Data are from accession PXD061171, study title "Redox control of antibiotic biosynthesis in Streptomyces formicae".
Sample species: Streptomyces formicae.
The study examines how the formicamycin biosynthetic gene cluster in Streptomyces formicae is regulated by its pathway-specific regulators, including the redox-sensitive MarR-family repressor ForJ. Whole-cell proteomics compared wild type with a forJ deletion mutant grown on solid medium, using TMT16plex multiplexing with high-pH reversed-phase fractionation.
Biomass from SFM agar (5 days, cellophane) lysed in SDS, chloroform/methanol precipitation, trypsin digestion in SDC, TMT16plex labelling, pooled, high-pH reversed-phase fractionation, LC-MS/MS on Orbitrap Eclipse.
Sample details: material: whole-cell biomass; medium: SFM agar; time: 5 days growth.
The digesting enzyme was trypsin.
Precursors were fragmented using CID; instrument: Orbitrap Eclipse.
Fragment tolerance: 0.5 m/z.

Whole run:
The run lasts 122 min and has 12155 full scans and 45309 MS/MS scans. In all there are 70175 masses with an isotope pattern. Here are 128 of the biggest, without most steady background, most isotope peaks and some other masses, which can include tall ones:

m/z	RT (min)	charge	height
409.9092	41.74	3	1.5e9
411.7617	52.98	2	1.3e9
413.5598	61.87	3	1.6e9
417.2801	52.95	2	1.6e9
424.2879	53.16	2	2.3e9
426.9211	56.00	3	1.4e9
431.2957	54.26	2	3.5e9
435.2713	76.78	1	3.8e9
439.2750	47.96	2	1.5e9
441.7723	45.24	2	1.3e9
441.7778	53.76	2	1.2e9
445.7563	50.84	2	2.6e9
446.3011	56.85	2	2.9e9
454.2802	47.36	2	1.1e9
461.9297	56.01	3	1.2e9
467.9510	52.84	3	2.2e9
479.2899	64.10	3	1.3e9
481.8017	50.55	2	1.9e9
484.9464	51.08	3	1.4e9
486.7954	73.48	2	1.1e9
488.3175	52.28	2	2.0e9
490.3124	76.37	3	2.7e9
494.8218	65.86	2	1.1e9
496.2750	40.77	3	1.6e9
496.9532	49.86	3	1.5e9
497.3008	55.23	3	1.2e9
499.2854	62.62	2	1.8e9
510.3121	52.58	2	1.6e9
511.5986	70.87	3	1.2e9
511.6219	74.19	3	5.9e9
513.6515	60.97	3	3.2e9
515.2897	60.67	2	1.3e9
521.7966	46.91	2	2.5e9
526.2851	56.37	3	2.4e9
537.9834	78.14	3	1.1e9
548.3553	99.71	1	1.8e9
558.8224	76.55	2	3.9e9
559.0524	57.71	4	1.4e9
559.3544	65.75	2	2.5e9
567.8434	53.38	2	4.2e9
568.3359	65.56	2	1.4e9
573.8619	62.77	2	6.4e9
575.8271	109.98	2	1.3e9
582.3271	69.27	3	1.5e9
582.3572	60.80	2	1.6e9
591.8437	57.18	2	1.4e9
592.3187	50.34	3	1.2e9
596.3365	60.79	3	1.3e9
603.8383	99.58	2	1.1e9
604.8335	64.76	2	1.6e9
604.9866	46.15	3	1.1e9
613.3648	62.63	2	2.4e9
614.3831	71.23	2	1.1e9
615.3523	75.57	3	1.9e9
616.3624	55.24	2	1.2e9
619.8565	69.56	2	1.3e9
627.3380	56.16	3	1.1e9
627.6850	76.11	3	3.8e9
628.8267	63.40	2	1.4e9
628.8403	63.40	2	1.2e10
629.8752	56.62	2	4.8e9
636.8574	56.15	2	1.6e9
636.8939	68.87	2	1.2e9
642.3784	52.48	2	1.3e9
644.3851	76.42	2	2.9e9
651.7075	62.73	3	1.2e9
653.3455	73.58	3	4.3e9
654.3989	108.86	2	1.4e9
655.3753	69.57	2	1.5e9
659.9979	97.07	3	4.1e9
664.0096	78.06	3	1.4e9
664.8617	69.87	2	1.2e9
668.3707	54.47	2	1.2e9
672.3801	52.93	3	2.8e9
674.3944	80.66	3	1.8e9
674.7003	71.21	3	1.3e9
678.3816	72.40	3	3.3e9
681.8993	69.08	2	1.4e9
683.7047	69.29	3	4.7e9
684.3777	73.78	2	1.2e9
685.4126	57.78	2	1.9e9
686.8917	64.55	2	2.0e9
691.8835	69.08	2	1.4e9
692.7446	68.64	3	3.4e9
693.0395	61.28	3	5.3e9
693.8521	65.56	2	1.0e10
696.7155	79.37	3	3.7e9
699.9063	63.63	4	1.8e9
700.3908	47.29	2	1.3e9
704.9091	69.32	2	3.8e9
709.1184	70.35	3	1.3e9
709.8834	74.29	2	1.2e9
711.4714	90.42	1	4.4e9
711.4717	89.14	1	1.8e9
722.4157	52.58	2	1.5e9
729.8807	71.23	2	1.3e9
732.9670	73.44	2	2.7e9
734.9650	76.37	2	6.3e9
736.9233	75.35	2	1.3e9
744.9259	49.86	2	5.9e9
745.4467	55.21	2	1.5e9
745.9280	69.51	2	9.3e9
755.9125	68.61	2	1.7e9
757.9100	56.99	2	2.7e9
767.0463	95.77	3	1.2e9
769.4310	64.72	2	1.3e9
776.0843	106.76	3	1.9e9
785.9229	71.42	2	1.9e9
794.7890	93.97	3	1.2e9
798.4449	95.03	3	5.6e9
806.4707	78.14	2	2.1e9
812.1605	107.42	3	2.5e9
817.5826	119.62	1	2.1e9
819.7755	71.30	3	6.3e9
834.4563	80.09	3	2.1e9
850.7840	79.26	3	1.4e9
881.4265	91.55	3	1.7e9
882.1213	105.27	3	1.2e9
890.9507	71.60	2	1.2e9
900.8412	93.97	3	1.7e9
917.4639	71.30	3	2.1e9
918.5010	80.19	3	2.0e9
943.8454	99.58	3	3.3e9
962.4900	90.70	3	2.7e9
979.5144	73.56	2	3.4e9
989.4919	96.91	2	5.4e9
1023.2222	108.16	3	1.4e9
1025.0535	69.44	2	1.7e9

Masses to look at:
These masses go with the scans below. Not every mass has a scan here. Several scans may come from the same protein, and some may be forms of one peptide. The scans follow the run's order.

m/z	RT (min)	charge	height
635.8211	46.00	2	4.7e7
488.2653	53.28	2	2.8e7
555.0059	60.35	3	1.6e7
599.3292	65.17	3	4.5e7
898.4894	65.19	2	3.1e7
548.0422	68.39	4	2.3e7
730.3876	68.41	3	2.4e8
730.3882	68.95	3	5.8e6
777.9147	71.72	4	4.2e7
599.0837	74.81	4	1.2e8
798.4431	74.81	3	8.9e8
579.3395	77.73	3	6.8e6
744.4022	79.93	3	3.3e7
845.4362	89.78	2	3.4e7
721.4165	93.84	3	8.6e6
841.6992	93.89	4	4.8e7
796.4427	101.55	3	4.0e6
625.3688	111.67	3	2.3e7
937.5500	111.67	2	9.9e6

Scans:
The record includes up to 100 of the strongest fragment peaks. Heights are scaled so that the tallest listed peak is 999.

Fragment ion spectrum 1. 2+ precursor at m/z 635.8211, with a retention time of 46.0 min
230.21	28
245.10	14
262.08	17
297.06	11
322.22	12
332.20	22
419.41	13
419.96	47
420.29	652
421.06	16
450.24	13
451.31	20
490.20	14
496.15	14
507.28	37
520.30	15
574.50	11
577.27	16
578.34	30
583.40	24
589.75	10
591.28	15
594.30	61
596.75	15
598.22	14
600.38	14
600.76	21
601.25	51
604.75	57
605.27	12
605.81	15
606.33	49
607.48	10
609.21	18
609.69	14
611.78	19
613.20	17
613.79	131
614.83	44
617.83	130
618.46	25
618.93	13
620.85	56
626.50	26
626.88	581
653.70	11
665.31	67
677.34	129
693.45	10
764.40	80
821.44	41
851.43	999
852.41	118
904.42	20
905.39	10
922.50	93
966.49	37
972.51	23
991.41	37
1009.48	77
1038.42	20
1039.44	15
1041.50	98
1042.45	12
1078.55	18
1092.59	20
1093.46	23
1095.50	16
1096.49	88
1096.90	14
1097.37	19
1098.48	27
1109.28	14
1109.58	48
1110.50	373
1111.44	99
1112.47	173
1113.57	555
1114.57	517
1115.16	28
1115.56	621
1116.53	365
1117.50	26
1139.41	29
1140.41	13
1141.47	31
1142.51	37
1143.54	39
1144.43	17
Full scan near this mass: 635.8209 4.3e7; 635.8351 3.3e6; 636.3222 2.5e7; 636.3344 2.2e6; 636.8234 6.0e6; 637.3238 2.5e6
Likeliest peptide: [+304.2071]-DWASGTSSR
Confidence: 0.99
Fragment matches:
ion	m/z
y(3)-NH3	332.20
b(1)	420.29
y(5)	507.28
a(2)	578.34
y(6)	594.30
b(2)	606.33
b(2) isotope	607.48
precursor-H2O²⁺	626.88
y(7)	665.31
b(3)	677.34
b(4)	764.40
b(5)	821.44
y(8)	851.43
y(8) isotope	852.41
b(6)	922.50
b(7)-H2O	991.41
b(7)	1009.48
b(8)	1096.49

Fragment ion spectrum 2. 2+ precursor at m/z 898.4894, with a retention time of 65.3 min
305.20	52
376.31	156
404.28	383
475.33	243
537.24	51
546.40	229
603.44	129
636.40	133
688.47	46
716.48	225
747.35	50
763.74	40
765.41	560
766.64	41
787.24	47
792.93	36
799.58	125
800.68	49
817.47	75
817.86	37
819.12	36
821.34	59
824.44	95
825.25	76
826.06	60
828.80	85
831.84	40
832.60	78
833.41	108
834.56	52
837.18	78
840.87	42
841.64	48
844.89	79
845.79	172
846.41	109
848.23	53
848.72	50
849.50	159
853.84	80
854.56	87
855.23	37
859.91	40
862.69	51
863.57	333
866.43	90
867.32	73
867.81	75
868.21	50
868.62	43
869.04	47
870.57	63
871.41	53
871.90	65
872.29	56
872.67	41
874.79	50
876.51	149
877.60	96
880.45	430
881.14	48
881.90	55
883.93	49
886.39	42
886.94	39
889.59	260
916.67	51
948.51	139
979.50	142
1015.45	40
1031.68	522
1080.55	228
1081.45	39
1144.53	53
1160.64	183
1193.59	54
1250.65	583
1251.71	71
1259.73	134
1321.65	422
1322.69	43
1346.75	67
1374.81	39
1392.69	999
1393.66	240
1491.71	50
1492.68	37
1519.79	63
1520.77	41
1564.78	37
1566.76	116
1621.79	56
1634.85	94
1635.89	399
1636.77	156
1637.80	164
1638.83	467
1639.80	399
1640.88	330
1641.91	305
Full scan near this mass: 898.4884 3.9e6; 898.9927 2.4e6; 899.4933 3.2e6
Likeliest peptide: [+304.2071]-VAAGLTVDEVSSSTR
Confidence: 0.99
Fragment matches:
ion	m/z
a(1)	376.31
b(1)	404.28
b(2)	475.33
y(5)	537.24
b(3)	546.40
b(4)	603.44
y(6)	636.40
a(5)	688.47
b(5)	716.48
y(7)-H2O	747.35
y(7)	765.41
b(6)-H2O	799.58
b(6)-H2O isotope	800.68
b(6)	817.47
y(8)	880.45
precursor-H2O²⁺	889.59
b(7)	916.67
y(9)	979.50
b(8)	1031.68
y(10)	1080.55
y(10) isotope	1081.45
b(9)	1160.64
y(11)	1193.59
y(12)	1250.65
y(12) isotope	1251.71
b(10)	1259.73
y(13)	1321.65
y(13) isotope	1322.69
b(11)	1346.75
y(14)	1392.69
y(14) isotope	1393.66
b(14)	1621.79

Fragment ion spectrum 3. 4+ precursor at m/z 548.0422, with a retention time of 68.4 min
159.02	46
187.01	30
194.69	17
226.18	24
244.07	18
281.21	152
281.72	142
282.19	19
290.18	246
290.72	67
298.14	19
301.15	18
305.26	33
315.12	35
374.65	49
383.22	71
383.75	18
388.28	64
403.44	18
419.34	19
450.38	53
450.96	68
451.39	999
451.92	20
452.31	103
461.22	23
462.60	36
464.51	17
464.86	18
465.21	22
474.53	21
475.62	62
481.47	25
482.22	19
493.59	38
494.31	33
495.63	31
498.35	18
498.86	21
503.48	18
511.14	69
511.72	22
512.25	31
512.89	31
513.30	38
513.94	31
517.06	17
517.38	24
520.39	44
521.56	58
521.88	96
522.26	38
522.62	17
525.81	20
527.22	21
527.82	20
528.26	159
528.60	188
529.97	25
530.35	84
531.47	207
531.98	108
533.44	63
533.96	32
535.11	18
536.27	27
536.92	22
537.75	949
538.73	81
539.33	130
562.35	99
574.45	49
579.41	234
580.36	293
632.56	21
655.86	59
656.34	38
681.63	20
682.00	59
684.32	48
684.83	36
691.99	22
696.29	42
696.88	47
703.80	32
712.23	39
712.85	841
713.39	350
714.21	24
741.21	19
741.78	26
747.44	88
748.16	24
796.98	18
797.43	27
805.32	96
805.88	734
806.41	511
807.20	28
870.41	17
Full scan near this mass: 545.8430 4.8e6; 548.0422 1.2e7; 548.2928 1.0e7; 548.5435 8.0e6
Likeliest peptide: [+304.2071]-VLDDYREDGGWQK[+304.2071]
Confidence: 0.99
Fragment matches:
ion	m/z
y(2)²⁺	290.18
y(1)	451.39
b(2)	517.38
y(7)²⁺ or y(2)-NH3	562.35
y(2)	579.41
b(3)	632.56
b(10)²⁺	712.85
b(4)	747.44
b(11)²⁺	805.88

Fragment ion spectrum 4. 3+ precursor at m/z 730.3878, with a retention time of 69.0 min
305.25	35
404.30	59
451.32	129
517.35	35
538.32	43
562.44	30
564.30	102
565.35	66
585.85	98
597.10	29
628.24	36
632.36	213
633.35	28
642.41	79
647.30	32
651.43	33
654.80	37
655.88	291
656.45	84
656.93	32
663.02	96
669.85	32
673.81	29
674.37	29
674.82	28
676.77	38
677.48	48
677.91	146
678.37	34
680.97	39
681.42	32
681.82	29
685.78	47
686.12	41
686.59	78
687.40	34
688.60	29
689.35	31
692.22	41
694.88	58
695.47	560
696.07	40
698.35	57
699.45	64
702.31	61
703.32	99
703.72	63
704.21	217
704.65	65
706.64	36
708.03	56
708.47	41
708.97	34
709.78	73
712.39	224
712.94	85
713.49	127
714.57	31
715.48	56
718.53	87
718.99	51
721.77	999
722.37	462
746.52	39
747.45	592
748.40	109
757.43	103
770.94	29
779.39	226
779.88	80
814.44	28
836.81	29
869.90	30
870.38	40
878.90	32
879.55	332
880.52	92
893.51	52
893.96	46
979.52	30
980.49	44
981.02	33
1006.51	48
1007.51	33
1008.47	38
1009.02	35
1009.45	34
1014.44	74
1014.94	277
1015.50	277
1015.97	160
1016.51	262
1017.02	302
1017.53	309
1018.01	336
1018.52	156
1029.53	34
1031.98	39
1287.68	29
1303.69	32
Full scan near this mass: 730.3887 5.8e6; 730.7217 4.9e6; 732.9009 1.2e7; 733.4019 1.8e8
The same neutral mass as scan 3, at another charge. The peaks in common include that scan's b(2), b(3), b(4) and y(1).
Likeliest peptide: [+304.2071]-VLDDYREDGGWQK[+304.2071]
Confidence: 0.99
Fragment matches:
ion	m/z
b(1)	404.30
y(1)	451.32
b(2)	517.35
b(3)	632.36
b(3) isotope	633.35
b(8)²⁺	655.88
b(10)-H2O²⁺ or b(10)-NH3²⁺	704.21
b(10)²⁺ or y(9)-H2O²⁺	712.94
y(9)²⁺	721.77
b(4)	747.45
b(4) isotope	748.40
y(10)²⁺	779.39
y(5)	879.55
y(5) isotope	880.52

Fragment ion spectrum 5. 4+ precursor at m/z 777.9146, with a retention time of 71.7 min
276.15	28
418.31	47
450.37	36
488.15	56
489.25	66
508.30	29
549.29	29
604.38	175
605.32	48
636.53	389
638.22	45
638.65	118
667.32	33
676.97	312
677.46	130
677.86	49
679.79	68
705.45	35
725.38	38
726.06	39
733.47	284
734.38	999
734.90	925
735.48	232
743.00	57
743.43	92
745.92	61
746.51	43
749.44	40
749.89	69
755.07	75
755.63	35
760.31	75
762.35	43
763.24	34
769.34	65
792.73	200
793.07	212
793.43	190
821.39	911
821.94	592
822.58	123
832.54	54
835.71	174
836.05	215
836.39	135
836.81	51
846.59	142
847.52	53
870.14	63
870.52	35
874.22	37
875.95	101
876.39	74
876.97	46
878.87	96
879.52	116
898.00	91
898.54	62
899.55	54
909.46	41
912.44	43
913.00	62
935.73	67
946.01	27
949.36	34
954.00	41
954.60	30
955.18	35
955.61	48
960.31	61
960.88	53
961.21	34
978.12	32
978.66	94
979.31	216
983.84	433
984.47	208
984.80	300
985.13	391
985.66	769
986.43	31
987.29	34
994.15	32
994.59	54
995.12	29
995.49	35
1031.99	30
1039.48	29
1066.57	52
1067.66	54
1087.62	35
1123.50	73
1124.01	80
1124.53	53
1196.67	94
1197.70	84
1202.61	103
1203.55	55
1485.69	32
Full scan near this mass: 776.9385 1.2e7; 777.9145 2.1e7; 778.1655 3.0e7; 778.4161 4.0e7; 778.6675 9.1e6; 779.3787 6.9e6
Likeliest peptide: [+304.2071]-LADEIPSGDRPADDRPSIGQVLQQAR
Confidence: 0.98
Fragment matches:
ion	m/z
b(1)	418.31
b(2)	489.25
b(3)	604.38
b(3) isotope	605.32
y(17)³⁺	636.53
b(15)³⁺	638.65
y(12)²⁺	676.97
b(4)	733.47
y(13)²⁺	734.38
y(22)³⁺	793.07
b(13)²⁺	821.39
y(23)³⁺	836.05
b(5)	846.59
b(5) isotope	847.52
y(16)²⁺	875.95
b(14)²⁺	878.87
y(25)³⁺	898.00
b(25)³⁺	979.31
y(9)-H2O	994.59
b(8)	1087.62
y(11)	1196.67
y(11) isotope	1197.70
b(9)	1202.61
b(9) isotope	1203.55

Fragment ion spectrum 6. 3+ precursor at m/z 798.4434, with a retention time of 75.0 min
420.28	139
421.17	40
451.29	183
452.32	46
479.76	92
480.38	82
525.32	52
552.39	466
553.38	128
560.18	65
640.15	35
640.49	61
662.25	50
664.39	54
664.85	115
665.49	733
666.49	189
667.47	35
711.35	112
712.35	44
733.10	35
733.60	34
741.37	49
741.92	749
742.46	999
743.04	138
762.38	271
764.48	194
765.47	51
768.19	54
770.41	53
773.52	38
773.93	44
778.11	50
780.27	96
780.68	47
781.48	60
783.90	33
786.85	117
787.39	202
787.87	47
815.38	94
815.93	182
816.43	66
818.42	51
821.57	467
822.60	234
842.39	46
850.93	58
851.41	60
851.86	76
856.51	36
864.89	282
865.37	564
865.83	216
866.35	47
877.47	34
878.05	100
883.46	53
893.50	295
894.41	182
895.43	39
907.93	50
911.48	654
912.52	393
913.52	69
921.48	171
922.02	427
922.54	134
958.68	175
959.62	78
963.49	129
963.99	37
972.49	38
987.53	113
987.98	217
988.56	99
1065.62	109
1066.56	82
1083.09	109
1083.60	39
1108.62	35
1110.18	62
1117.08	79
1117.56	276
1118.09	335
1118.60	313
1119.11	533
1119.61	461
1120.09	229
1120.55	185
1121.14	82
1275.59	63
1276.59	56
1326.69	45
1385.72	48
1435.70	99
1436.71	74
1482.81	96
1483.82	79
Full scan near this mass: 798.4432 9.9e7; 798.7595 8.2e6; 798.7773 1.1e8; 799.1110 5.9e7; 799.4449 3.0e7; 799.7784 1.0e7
Likeliest peptide: [+304.2071]-DGYASLPGPLC[+57.0215]HGVITK[+304.2071]
Confidence: 0.99
Fragment matches:
ion	m/z
b(1)	420.28
b(1) isotope	421.17
y(1)	451.29
y(1) isotope	452.32
y(2)	552.39
y(2) isotope	553.38
b(3)	640.49
y(9)²⁺	664.85
y(3)	665.49
y(3) isotope	666.49
b(4)	711.35
b(4) isotope	712.35
y(11)²⁺	741.92
y(4)	764.48
y(4) isotope	765.47
a(5)	770.41
b(12)²⁺	787.39
b(13)²⁺	815.38
y(5)	821.57
y(5) isotope	822.60
b(14)²⁺	865.37
y(14)²⁺	877.47
a(6)	883.46
b(6)-H2O	893.50
b(6)-H2O isotope	894.41
b(6)	911.48
b(6) isotope	912.52
b(15)²⁺	921.48
y(6)	958.68
y(6) isotope	959.62
y(16)²⁺	987.98
b(8)	1065.62
b(8) isotope	1066.56
y(7)	1118.60
y(10)	1385.72
b(11)	1435.70
b(11) isotope	1436.71
y(11)	1482.81
y(11) isotope	1483.82

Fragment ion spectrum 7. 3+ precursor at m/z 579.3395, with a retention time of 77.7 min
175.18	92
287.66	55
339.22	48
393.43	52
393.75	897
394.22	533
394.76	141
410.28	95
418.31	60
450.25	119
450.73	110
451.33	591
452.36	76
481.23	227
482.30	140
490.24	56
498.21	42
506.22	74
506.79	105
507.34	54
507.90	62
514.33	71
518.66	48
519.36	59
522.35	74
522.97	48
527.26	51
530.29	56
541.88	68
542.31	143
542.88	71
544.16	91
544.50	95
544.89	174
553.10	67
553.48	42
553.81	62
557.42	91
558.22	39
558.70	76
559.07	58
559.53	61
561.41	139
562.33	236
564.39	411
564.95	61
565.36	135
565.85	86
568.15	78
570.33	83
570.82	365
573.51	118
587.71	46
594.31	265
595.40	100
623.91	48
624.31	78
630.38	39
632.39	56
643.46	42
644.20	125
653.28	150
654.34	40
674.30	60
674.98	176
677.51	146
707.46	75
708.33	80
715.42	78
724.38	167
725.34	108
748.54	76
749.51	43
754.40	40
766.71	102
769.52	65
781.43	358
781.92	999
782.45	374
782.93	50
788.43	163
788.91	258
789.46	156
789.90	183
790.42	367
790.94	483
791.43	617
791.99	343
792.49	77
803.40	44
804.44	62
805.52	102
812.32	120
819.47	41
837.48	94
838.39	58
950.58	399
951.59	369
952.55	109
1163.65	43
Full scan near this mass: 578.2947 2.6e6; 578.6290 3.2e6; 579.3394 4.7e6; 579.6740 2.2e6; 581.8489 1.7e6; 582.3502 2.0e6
Likeliest peptide: [+304.2071]-IRPDLLAYTVDR
Confidence: 0.99
Fragment matches:
ion	m/z
y(1)	175.18
b(4)²⁺	393.75
b(1)	418.31
b(5)²⁺	450.25
y(4)	490.24
b(6)²⁺	506.79
b(7)²⁺	542.31
b(2)-NH3	557.42
b(8)²⁺	623.91
a(3)	643.46
y(5)	653.28
y(5) isotope	654.34
y(6)	724.38
b(4)-NH3	769.52
b(11)²⁺	781.92
y(7)	837.48
y(7) isotope	838.39
y(8)	950.58

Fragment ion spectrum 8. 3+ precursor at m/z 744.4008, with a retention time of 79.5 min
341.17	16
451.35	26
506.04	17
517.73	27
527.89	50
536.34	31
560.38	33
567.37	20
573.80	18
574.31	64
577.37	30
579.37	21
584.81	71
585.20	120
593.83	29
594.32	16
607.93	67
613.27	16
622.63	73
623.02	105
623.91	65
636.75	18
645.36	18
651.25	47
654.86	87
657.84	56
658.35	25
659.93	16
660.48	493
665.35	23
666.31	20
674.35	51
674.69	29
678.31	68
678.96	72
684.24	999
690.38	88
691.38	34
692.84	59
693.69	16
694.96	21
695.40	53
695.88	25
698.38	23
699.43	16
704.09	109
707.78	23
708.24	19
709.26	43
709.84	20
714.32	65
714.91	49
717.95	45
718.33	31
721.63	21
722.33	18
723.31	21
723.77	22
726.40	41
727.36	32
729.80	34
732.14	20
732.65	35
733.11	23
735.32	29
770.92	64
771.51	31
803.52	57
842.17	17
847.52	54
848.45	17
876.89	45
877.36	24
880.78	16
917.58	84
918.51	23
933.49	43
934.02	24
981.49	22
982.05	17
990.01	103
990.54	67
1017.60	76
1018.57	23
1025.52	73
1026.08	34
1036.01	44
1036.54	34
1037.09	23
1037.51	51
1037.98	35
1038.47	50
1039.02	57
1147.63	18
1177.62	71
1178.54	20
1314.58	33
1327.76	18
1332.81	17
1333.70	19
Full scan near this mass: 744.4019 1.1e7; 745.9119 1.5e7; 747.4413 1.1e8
Likeliest peptide: [+304.2071]-GNTLLNHC[+57.0215]GIRPDLLAY
Confidence: 0.99
Fragment matches:
ion	m/z
b(3)	577.37
b(13)³⁺	585.20
b(8)²⁺	607.93
b(14)³⁺	623.02
b(15)-NH3³⁺ or b(15)-H2O³⁺	654.86
y(11)²⁺	657.84
b(15)³⁺	660.48
b(16)³⁺	684.24
b(4)	690.38
b(10)²⁺	692.84
y(12)²⁺	714.91
b(5)	803.52
y(7)	847.52
y(7) isotope	848.45
b(6)	917.58
b(6) isotope	918.51
b(14)²⁺	933.49
b(15)²⁺	990.01
y(9)	1017.60
y(9) isotope	1018.57
y(10)	1177.62
y(10) isotope	1178.54
y(11)	1314.58

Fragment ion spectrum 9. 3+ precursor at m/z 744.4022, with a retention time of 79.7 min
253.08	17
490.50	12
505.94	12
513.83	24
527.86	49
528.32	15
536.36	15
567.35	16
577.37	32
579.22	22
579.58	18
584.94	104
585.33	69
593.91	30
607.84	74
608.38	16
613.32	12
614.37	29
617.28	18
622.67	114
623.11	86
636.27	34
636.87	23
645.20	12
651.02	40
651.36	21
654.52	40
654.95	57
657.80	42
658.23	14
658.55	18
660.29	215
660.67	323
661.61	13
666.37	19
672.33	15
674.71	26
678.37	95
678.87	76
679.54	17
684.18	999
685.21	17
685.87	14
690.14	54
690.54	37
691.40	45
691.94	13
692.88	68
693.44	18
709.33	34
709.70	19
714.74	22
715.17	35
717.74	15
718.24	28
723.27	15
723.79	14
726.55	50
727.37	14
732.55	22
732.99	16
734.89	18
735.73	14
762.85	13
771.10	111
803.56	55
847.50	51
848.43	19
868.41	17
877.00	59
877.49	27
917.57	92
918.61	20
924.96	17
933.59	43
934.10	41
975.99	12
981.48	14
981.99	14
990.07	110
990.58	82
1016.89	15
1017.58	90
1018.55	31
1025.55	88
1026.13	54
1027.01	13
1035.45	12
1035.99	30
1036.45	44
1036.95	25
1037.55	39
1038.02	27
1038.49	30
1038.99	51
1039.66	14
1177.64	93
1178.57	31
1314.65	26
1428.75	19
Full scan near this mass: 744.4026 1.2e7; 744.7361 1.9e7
Same precursor as scan 8 and at about the same time. Shared peaks include scan 8's b(14)³⁺, b(15)²⁺, b(15)³⁺, y(7), y(9), y(10), y(11) and y(11)²⁺.
Likeliest peptide: [+304.2071]-GNTLLNHC[+57.0215]GIRPDLLAY
Confidence: 0.99
Fragment matches:
ion	m/z
b(7)²⁺	527.86
b(3)	577.37
b(13)³⁺	584.94
b(8)²⁺	607.84
b(14)³⁺	622.67
b(9)²⁺	636.27
y(11)²⁺	657.80
b(15)³⁺	660.67
b(16)-H2O³⁺ or b(16)-NH3³⁺	678.37
b(16)³⁺ or b(10)-H2O²⁺	684.18
b(4)	690.54
y(6)	691.40
b(10)²⁺	692.88
b(11)²⁺	771.10
b(5)	803.56
y(7)	847.50
y(7) isotope	848.43
b(13)²⁺	877.00
b(6)	917.57
b(6) isotope	918.61
b(14)²⁺	933.59
b(15)²⁺	990.07
y(9)	1017.58
y(9) isotope	1018.55
b(16)²⁺	1025.55
y(10)	1177.64
y(10) isotope	1178.57
y(11)	1314.65
y(12)	1428.75

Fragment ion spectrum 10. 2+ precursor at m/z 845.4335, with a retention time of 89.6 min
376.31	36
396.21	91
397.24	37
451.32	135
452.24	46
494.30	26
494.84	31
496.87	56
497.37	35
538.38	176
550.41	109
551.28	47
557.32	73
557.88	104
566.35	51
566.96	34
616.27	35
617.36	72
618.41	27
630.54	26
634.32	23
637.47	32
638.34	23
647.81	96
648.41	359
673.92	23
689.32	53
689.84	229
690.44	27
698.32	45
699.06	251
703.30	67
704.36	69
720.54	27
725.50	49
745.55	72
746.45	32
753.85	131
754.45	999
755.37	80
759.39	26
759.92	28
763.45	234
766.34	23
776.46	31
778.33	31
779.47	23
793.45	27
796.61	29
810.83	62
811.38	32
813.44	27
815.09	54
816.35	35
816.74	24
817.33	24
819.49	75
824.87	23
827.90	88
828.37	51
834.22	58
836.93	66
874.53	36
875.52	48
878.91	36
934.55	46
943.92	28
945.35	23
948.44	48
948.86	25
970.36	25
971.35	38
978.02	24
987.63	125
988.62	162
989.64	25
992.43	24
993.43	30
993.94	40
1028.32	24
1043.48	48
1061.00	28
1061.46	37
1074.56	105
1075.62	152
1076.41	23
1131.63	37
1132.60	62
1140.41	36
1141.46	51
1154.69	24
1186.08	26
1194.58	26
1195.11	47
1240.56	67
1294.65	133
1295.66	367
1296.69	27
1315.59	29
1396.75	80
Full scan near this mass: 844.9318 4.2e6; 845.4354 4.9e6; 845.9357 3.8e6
Likeliest peptide: [+304.2071]-AAGLQELSGYTEF
Confidence: 0.90
Fragment matches:
ion	m/z
b(1)	376.31
y(3)	396.21
y(5)	616.27
b(4)	617.36
b(4) isotope	618.41
y(6)	703.30
b(5)	745.55
b(5) isotope	746.45
y(7)	816.35
b(6)	874.53
y(8)	945.35
b(7)	987.63
b(8)	1074.56
b(9)	1131.63
b(10)	1294.65

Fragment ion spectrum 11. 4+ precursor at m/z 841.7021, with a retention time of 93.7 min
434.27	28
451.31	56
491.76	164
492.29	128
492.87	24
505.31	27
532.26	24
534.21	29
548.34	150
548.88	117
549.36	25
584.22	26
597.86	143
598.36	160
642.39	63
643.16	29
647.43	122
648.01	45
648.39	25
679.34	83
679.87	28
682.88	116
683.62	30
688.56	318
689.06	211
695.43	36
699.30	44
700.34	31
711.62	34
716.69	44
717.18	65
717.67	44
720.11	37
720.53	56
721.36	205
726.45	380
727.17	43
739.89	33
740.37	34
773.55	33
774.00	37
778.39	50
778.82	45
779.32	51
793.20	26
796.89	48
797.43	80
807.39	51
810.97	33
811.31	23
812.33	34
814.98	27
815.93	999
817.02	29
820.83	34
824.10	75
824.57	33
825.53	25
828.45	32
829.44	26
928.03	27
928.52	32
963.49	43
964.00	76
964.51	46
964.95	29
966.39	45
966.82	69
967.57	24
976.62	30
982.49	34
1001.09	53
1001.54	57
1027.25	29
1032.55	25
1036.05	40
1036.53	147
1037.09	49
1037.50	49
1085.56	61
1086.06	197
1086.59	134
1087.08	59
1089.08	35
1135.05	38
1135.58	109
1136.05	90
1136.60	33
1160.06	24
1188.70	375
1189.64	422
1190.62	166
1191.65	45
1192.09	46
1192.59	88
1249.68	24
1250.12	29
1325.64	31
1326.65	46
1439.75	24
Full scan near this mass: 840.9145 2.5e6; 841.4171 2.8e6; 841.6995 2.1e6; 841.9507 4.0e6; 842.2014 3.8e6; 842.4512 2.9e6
Likeliest peptide: [+304.2071]-AEHGPADLVVANNVYAHIPDVVGFTQGLR
Confidence: 0.99
Fragment matches:
ion	m/z
b(7)²⁺	491.76
b(2)	505.31
b(8)²⁺	548.34
b(9)²⁺	597.86
b(3)	642.39
b(10)²⁺	647.43
b(11)²⁺	682.88
b(17)³⁺	688.56
b(4)	699.30
y(6)	721.36
b(18)³⁺	726.45
y(9)	976.62
b(7)	982.49
y(19)²⁺	1036.53
y(20)²⁺	1086.06
y(21)²⁺	1135.58
y(11)	1188.70

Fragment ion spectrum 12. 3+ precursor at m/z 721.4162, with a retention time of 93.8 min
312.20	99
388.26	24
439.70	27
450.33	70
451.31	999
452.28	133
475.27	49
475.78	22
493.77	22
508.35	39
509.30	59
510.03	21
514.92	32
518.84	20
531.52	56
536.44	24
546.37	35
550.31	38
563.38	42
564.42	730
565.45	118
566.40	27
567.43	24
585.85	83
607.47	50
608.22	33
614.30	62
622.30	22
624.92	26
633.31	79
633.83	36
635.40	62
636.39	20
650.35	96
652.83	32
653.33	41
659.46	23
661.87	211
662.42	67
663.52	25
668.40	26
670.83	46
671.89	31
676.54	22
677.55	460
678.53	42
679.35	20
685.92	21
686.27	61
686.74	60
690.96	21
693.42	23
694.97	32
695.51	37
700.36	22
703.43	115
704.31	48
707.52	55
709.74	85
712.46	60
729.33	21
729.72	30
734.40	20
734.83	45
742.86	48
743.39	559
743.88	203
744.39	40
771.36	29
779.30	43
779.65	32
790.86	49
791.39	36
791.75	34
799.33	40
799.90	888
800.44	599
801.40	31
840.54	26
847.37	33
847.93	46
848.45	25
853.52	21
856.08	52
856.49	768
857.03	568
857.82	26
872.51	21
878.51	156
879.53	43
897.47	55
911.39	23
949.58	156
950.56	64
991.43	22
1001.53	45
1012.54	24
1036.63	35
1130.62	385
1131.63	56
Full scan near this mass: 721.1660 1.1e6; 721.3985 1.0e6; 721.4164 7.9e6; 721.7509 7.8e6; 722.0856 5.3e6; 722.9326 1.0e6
Likeliest peptide: [+304.2071]-FVVEVASNDGYLLK[+304.2071]
Confidence: 0.99
Fragment matches:
ion	m/z
y(1)	451.31
y(2)	564.42
y(2) isotope	565.45
b(3)	650.35
b(10)²⁺	661.87
y(3)	677.55
y(3) isotope	678.53
b(11)²⁺	743.39
b(12)²⁺	799.90
y(4)	840.54
b(5)	878.51
y(5)	897.47
b(6)	949.58
b(6) isotope	950.56
y(6)	1012.54
b(7)	1036.63

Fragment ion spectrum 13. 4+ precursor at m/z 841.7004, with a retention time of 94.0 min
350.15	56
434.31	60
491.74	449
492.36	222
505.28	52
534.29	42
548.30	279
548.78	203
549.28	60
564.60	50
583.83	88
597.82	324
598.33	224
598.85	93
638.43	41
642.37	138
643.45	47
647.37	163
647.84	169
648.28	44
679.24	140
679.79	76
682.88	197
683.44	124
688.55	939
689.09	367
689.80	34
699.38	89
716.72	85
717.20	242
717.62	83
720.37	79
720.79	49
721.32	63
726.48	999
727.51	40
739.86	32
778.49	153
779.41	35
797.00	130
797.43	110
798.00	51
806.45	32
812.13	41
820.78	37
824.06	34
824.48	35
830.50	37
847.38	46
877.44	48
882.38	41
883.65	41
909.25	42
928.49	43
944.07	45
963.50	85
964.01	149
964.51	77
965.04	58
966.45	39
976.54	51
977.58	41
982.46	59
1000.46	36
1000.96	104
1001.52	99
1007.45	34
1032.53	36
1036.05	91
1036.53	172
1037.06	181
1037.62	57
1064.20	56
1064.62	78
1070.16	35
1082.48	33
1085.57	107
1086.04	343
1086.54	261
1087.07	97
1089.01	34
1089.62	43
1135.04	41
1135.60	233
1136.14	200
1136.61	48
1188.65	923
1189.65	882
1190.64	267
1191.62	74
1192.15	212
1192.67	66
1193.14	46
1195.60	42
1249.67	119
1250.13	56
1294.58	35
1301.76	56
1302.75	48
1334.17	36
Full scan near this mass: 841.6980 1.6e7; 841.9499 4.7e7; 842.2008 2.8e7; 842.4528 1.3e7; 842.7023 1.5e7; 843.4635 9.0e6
The same precursor as scan 11 and at about the same time. Shared peaks include scan 11's b(11)²⁺, b(17)³⁺, b(18)³⁺, y(9), y(11), y(19)²⁺, y(20)²⁺ and y(21)²⁺.
Likeliest peptide: [+304.2071]-AEHGPADLVVANNVYAHIPDVVGFTQGLR
Confidence: 0.99
Fragment matches:
ion	m/z
b(7)²⁺	491.74
b(2)	505.28
b(8)²⁺	548.30
b(9)²⁺	597.82
b(3)	642.37
b(3) isotope	643.45
b(10)²⁺	647.84
b(11)²⁺	682.88
b(17)³⁺	688.55
b(4)	699.38
b(18)³⁺	726.48
y(7)	778.49
y(7) isotope	779.41
b(13)²⁺ or b(20)³⁺	797.00
y(8)	877.44
b(16)²⁺	964.01
y(9)	976.54
b(7)	982.46
y(18)²⁺	1000.96
y(19)²⁺	1036.53
y(20)²⁺	1086.04
y(21)²⁺	1135.60
y(11)	1188.65
y(22)²⁺	1192.15
y(12)	1301.76
y(12) isotope	1302.75

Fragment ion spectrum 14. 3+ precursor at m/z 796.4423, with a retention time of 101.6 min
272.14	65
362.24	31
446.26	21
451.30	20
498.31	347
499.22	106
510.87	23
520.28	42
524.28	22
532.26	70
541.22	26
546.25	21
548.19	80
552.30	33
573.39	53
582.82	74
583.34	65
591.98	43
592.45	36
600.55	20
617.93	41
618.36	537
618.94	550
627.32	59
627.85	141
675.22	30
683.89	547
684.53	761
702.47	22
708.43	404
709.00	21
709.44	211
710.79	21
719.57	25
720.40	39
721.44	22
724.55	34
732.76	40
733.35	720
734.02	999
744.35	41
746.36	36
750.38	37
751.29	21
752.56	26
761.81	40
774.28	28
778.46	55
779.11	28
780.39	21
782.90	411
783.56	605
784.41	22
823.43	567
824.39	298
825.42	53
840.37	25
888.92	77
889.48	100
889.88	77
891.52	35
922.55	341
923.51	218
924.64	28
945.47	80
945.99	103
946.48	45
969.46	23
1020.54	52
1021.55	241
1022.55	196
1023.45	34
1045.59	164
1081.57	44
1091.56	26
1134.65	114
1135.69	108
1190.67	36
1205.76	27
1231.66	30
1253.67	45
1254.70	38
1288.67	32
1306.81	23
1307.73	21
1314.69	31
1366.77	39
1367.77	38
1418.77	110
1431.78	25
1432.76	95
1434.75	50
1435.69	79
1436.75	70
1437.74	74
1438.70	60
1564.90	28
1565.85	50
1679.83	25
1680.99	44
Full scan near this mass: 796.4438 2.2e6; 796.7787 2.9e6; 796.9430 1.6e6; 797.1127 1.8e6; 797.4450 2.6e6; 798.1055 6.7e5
Likeliest peptide: [+304.2071]-TSTWSTLTAIVVDPLPEPR
Confidence: 0.99
Fragment matches:
ion	m/z
y(2)	272.14
y(4)	498.31
y(4) isotope	499.22
b(9)-H2O²⁺	618.36
b(9)²⁺	627.32
b(10)²⁺	683.89
y(6)	708.43
b(11)²⁺	733.35
b(4)	780.39
b(12)²⁺	782.90
y(7)	823.43
y(7) isotope	824.39
b(14)²⁺	889.48
y(8)	922.55
y(8) isotope	923.51
b(15)²⁺	945.99
y(9)	1021.55
y(9) isotope	1022.55
b(7)	1081.57
y(10)	1134.65
y(11)	1205.76
b(9)	1253.67
b(9) isotope	1254.70
y(12)	1306.81
y(12) isotope	1307.73
b(10)	1366.77
b(10) isotope	1367.77
b(12)	1564.90

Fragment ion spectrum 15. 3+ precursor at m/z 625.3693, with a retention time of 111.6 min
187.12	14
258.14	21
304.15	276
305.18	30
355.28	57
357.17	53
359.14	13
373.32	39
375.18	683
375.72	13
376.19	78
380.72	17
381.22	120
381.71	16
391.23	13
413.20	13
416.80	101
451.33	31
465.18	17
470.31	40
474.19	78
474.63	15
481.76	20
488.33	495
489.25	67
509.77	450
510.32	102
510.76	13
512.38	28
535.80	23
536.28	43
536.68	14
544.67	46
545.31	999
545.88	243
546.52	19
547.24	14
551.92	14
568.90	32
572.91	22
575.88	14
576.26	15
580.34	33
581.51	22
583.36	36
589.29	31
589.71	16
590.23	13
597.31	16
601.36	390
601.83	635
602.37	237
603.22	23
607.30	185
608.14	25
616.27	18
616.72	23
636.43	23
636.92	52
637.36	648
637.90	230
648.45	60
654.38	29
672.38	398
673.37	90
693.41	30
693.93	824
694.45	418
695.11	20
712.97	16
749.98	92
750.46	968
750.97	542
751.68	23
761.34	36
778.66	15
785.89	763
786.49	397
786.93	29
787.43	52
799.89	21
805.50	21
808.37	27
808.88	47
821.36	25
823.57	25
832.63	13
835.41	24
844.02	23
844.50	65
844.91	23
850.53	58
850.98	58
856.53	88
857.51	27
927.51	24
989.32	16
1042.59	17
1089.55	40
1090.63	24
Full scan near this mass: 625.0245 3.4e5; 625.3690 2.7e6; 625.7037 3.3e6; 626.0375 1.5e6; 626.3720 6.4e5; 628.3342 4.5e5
Likeliest peptide: [+304.2071]-TELIADAALALLAER
Confidence: 0.99
Fragment matches:
ion	m/z
y(2)	304.15
y(3)-H2O	357.17
y(3)	375.18
b(4)²⁺	381.22
b(5)²⁺	416.80
y(4)-H2O	470.31
y(4)	488.33
y(4) isotope	489.25
b(7)²⁺	509.77
b(8)²⁺	545.31
y(5)-H2O	583.36
y(5)	601.36
b(9)²⁺	601.83
b(10)²⁺	637.36
b(3)	648.45
y(6)-H2O	654.38
y(6)	672.38
y(6) isotope	673.37
b(11)²⁺	693.93
b(12)²⁺	750.46
b(13)²⁺	785.89
b(14)²⁺	850.53
y(8)	856.53
y(8) isotope	857.51
y(9)	927.51
y(10)	1042.59
b(8)	1089.55
b(8) isotope	1090.63

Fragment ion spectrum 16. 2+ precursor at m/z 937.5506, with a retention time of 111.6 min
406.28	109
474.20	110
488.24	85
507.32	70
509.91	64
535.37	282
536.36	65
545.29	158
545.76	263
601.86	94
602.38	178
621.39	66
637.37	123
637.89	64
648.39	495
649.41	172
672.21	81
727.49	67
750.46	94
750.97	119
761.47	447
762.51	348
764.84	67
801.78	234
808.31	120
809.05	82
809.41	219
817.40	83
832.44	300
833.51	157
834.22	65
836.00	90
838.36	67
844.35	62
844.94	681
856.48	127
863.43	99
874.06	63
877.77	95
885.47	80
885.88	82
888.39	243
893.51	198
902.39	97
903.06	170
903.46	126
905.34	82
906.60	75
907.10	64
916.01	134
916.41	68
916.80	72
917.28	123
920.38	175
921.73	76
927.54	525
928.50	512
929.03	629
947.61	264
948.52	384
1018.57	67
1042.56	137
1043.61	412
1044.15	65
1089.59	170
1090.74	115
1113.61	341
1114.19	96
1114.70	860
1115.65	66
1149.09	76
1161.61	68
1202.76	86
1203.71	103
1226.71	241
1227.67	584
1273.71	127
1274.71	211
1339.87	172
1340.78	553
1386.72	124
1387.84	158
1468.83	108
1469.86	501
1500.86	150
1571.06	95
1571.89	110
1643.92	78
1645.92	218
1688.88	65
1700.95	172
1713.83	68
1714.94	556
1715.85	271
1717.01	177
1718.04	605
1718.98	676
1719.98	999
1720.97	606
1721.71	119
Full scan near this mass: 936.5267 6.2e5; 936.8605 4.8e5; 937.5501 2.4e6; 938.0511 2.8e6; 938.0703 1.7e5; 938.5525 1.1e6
The same neutral mass as scan 15, in a different charge state and at about the same time. Recurring here: that scan's b(3), b(8), y(4), y(8), y(9) and y(10).
Likeliest peptide: [+304.2071]-TELIADAALALLAER
Confidence: 0.99
Fragment matches:
ion	m/z
b(1)	406.28
y(4)	488.24
a(2)	507.32
b(2)	535.37
b(2) isotope	536.36
b(3)	648.39
b(3) isotope	649.41
b(4)	761.47
b(5)	832.44
b(5) isotope	833.51
y(8)	856.48
y(9)	927.54
b(6)	947.61
b(7)	1018.57
y(10)	1042.56
b(8)	1089.59
b(8) isotope	1090.74
y(11)	1113.61
b(9)	1202.76
y(12)	1226.71
b(10)	1273.71
y(13)	1339.87
b(11)	1386.72
y(14)	1468.83
b(13)	1571.06
b(13) isotope	1571.89

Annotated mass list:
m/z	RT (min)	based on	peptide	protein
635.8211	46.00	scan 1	[+304.2071]-DWASGTSSR	glycerol-3-phosphate dehydrogenase (A0A291QDU9)
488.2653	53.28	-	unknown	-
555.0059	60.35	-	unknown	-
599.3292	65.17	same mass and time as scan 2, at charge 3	[+304.2071]-VAAGLTVDEVSSSTR	Cytoskeleton protein RodZ-like C-terminal domain-containing protein (A0A291QHA2)
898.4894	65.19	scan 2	[+304.2071]-VAAGLTVDEVSSSTR	Cytoskeleton protein RodZ-like C-terminal domain-containing protein (A0A291QHA2)
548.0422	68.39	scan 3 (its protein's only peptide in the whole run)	[+304.2071]-VLDDYREDGGWQK[+304.2071]	Sugar-binding protein (A0A291Q8S0) (rests on one peptide)
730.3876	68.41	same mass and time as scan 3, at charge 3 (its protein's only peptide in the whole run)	[+304.2071]-VLDDYREDGGWQK[+304.2071]	Sugar-binding protein (A0A291Q8S0) (rests on one peptide)
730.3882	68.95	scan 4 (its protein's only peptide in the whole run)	[+304.2071]-VLDDYREDGGWQK[+304.2071]	Sugar-binding protein (A0A291Q8S0) (rests on one peptide)
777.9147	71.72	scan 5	[+304.2071]-LADEIPSGDRPADDRPSIGQVLQQAR	Cytoskeleton protein RodZ-like C-terminal domain-containing protein (A0A291QHA2)
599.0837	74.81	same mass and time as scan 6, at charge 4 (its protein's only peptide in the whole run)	[+304.2071]-DGYASLPGPLC[+57.0215]HGVITK[+304.2071]	N-acetylmuramoyl-L-alanine amidase domain-containing protein (A0A291QFY1) (rests on one peptide)
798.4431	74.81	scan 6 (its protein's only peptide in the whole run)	[+304.2071]-DGYASLPGPLC[+57.0215]HGVITK[+304.2071]	N-acetylmuramoyl-L-alanine amidase domain-containing protein (A0A291QFY1) (rests on one peptide)
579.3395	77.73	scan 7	[+304.2071]-IRPDLLAYTVDR	Methyltransferase, putative (A0A291Q106)
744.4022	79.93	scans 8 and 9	[+304.2071]-GNTLLNHC[+57.0215]GIRPDLLAY	Methyltransferase, putative (A0A291Q106)
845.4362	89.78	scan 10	[+304.2071]-AAGLQELSGYTEF	Methyltransferase, putative (A0A291Q106)
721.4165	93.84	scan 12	[+304.2071]-FVVEVASNDGYLLK[+304.2071]	Methyltransferase, putative (A0A291Q106)
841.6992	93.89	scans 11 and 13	[+304.2071]-AEHGPADLVVANNVYAHIPDVVGFTQGLR	Methyltransferase, putative (A0A291Q106)
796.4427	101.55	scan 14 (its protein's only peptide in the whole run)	[+304.2071]-TSTWSTLTAIVVDPLPEPR	non-specific serine/threonine protein kinase (A0A291Q2E0) (rests on one peptide)
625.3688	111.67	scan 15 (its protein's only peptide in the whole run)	[+304.2071]-TELIADAALALLAER	Transcriptional regulator, TetR family (A0A291Q2V2) (rests on one peptide)
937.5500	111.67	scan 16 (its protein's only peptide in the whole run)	[+304.2071]-TELIADAALALLAER	Transcriptional regulator, TetR family (A0A291Q2V2) (rests on one peptide)

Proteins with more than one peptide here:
- Scans 2 and 5: 2 peptides of Cytoskeleton protein RodZ-like C-terminal domain-containing protein (KY5_5879, A0A291QHA2). These scans cover residues 31-71 of its 303 residues.
- Scans 7, 8, 9, 10, 11, 12 and 13: 5 peptides of Methyltransferase, putative (KY5_0156c, A0A291Q106). These scans cover residues 103-116, 160-188, 279-291 and 325-345 of its 420 residues.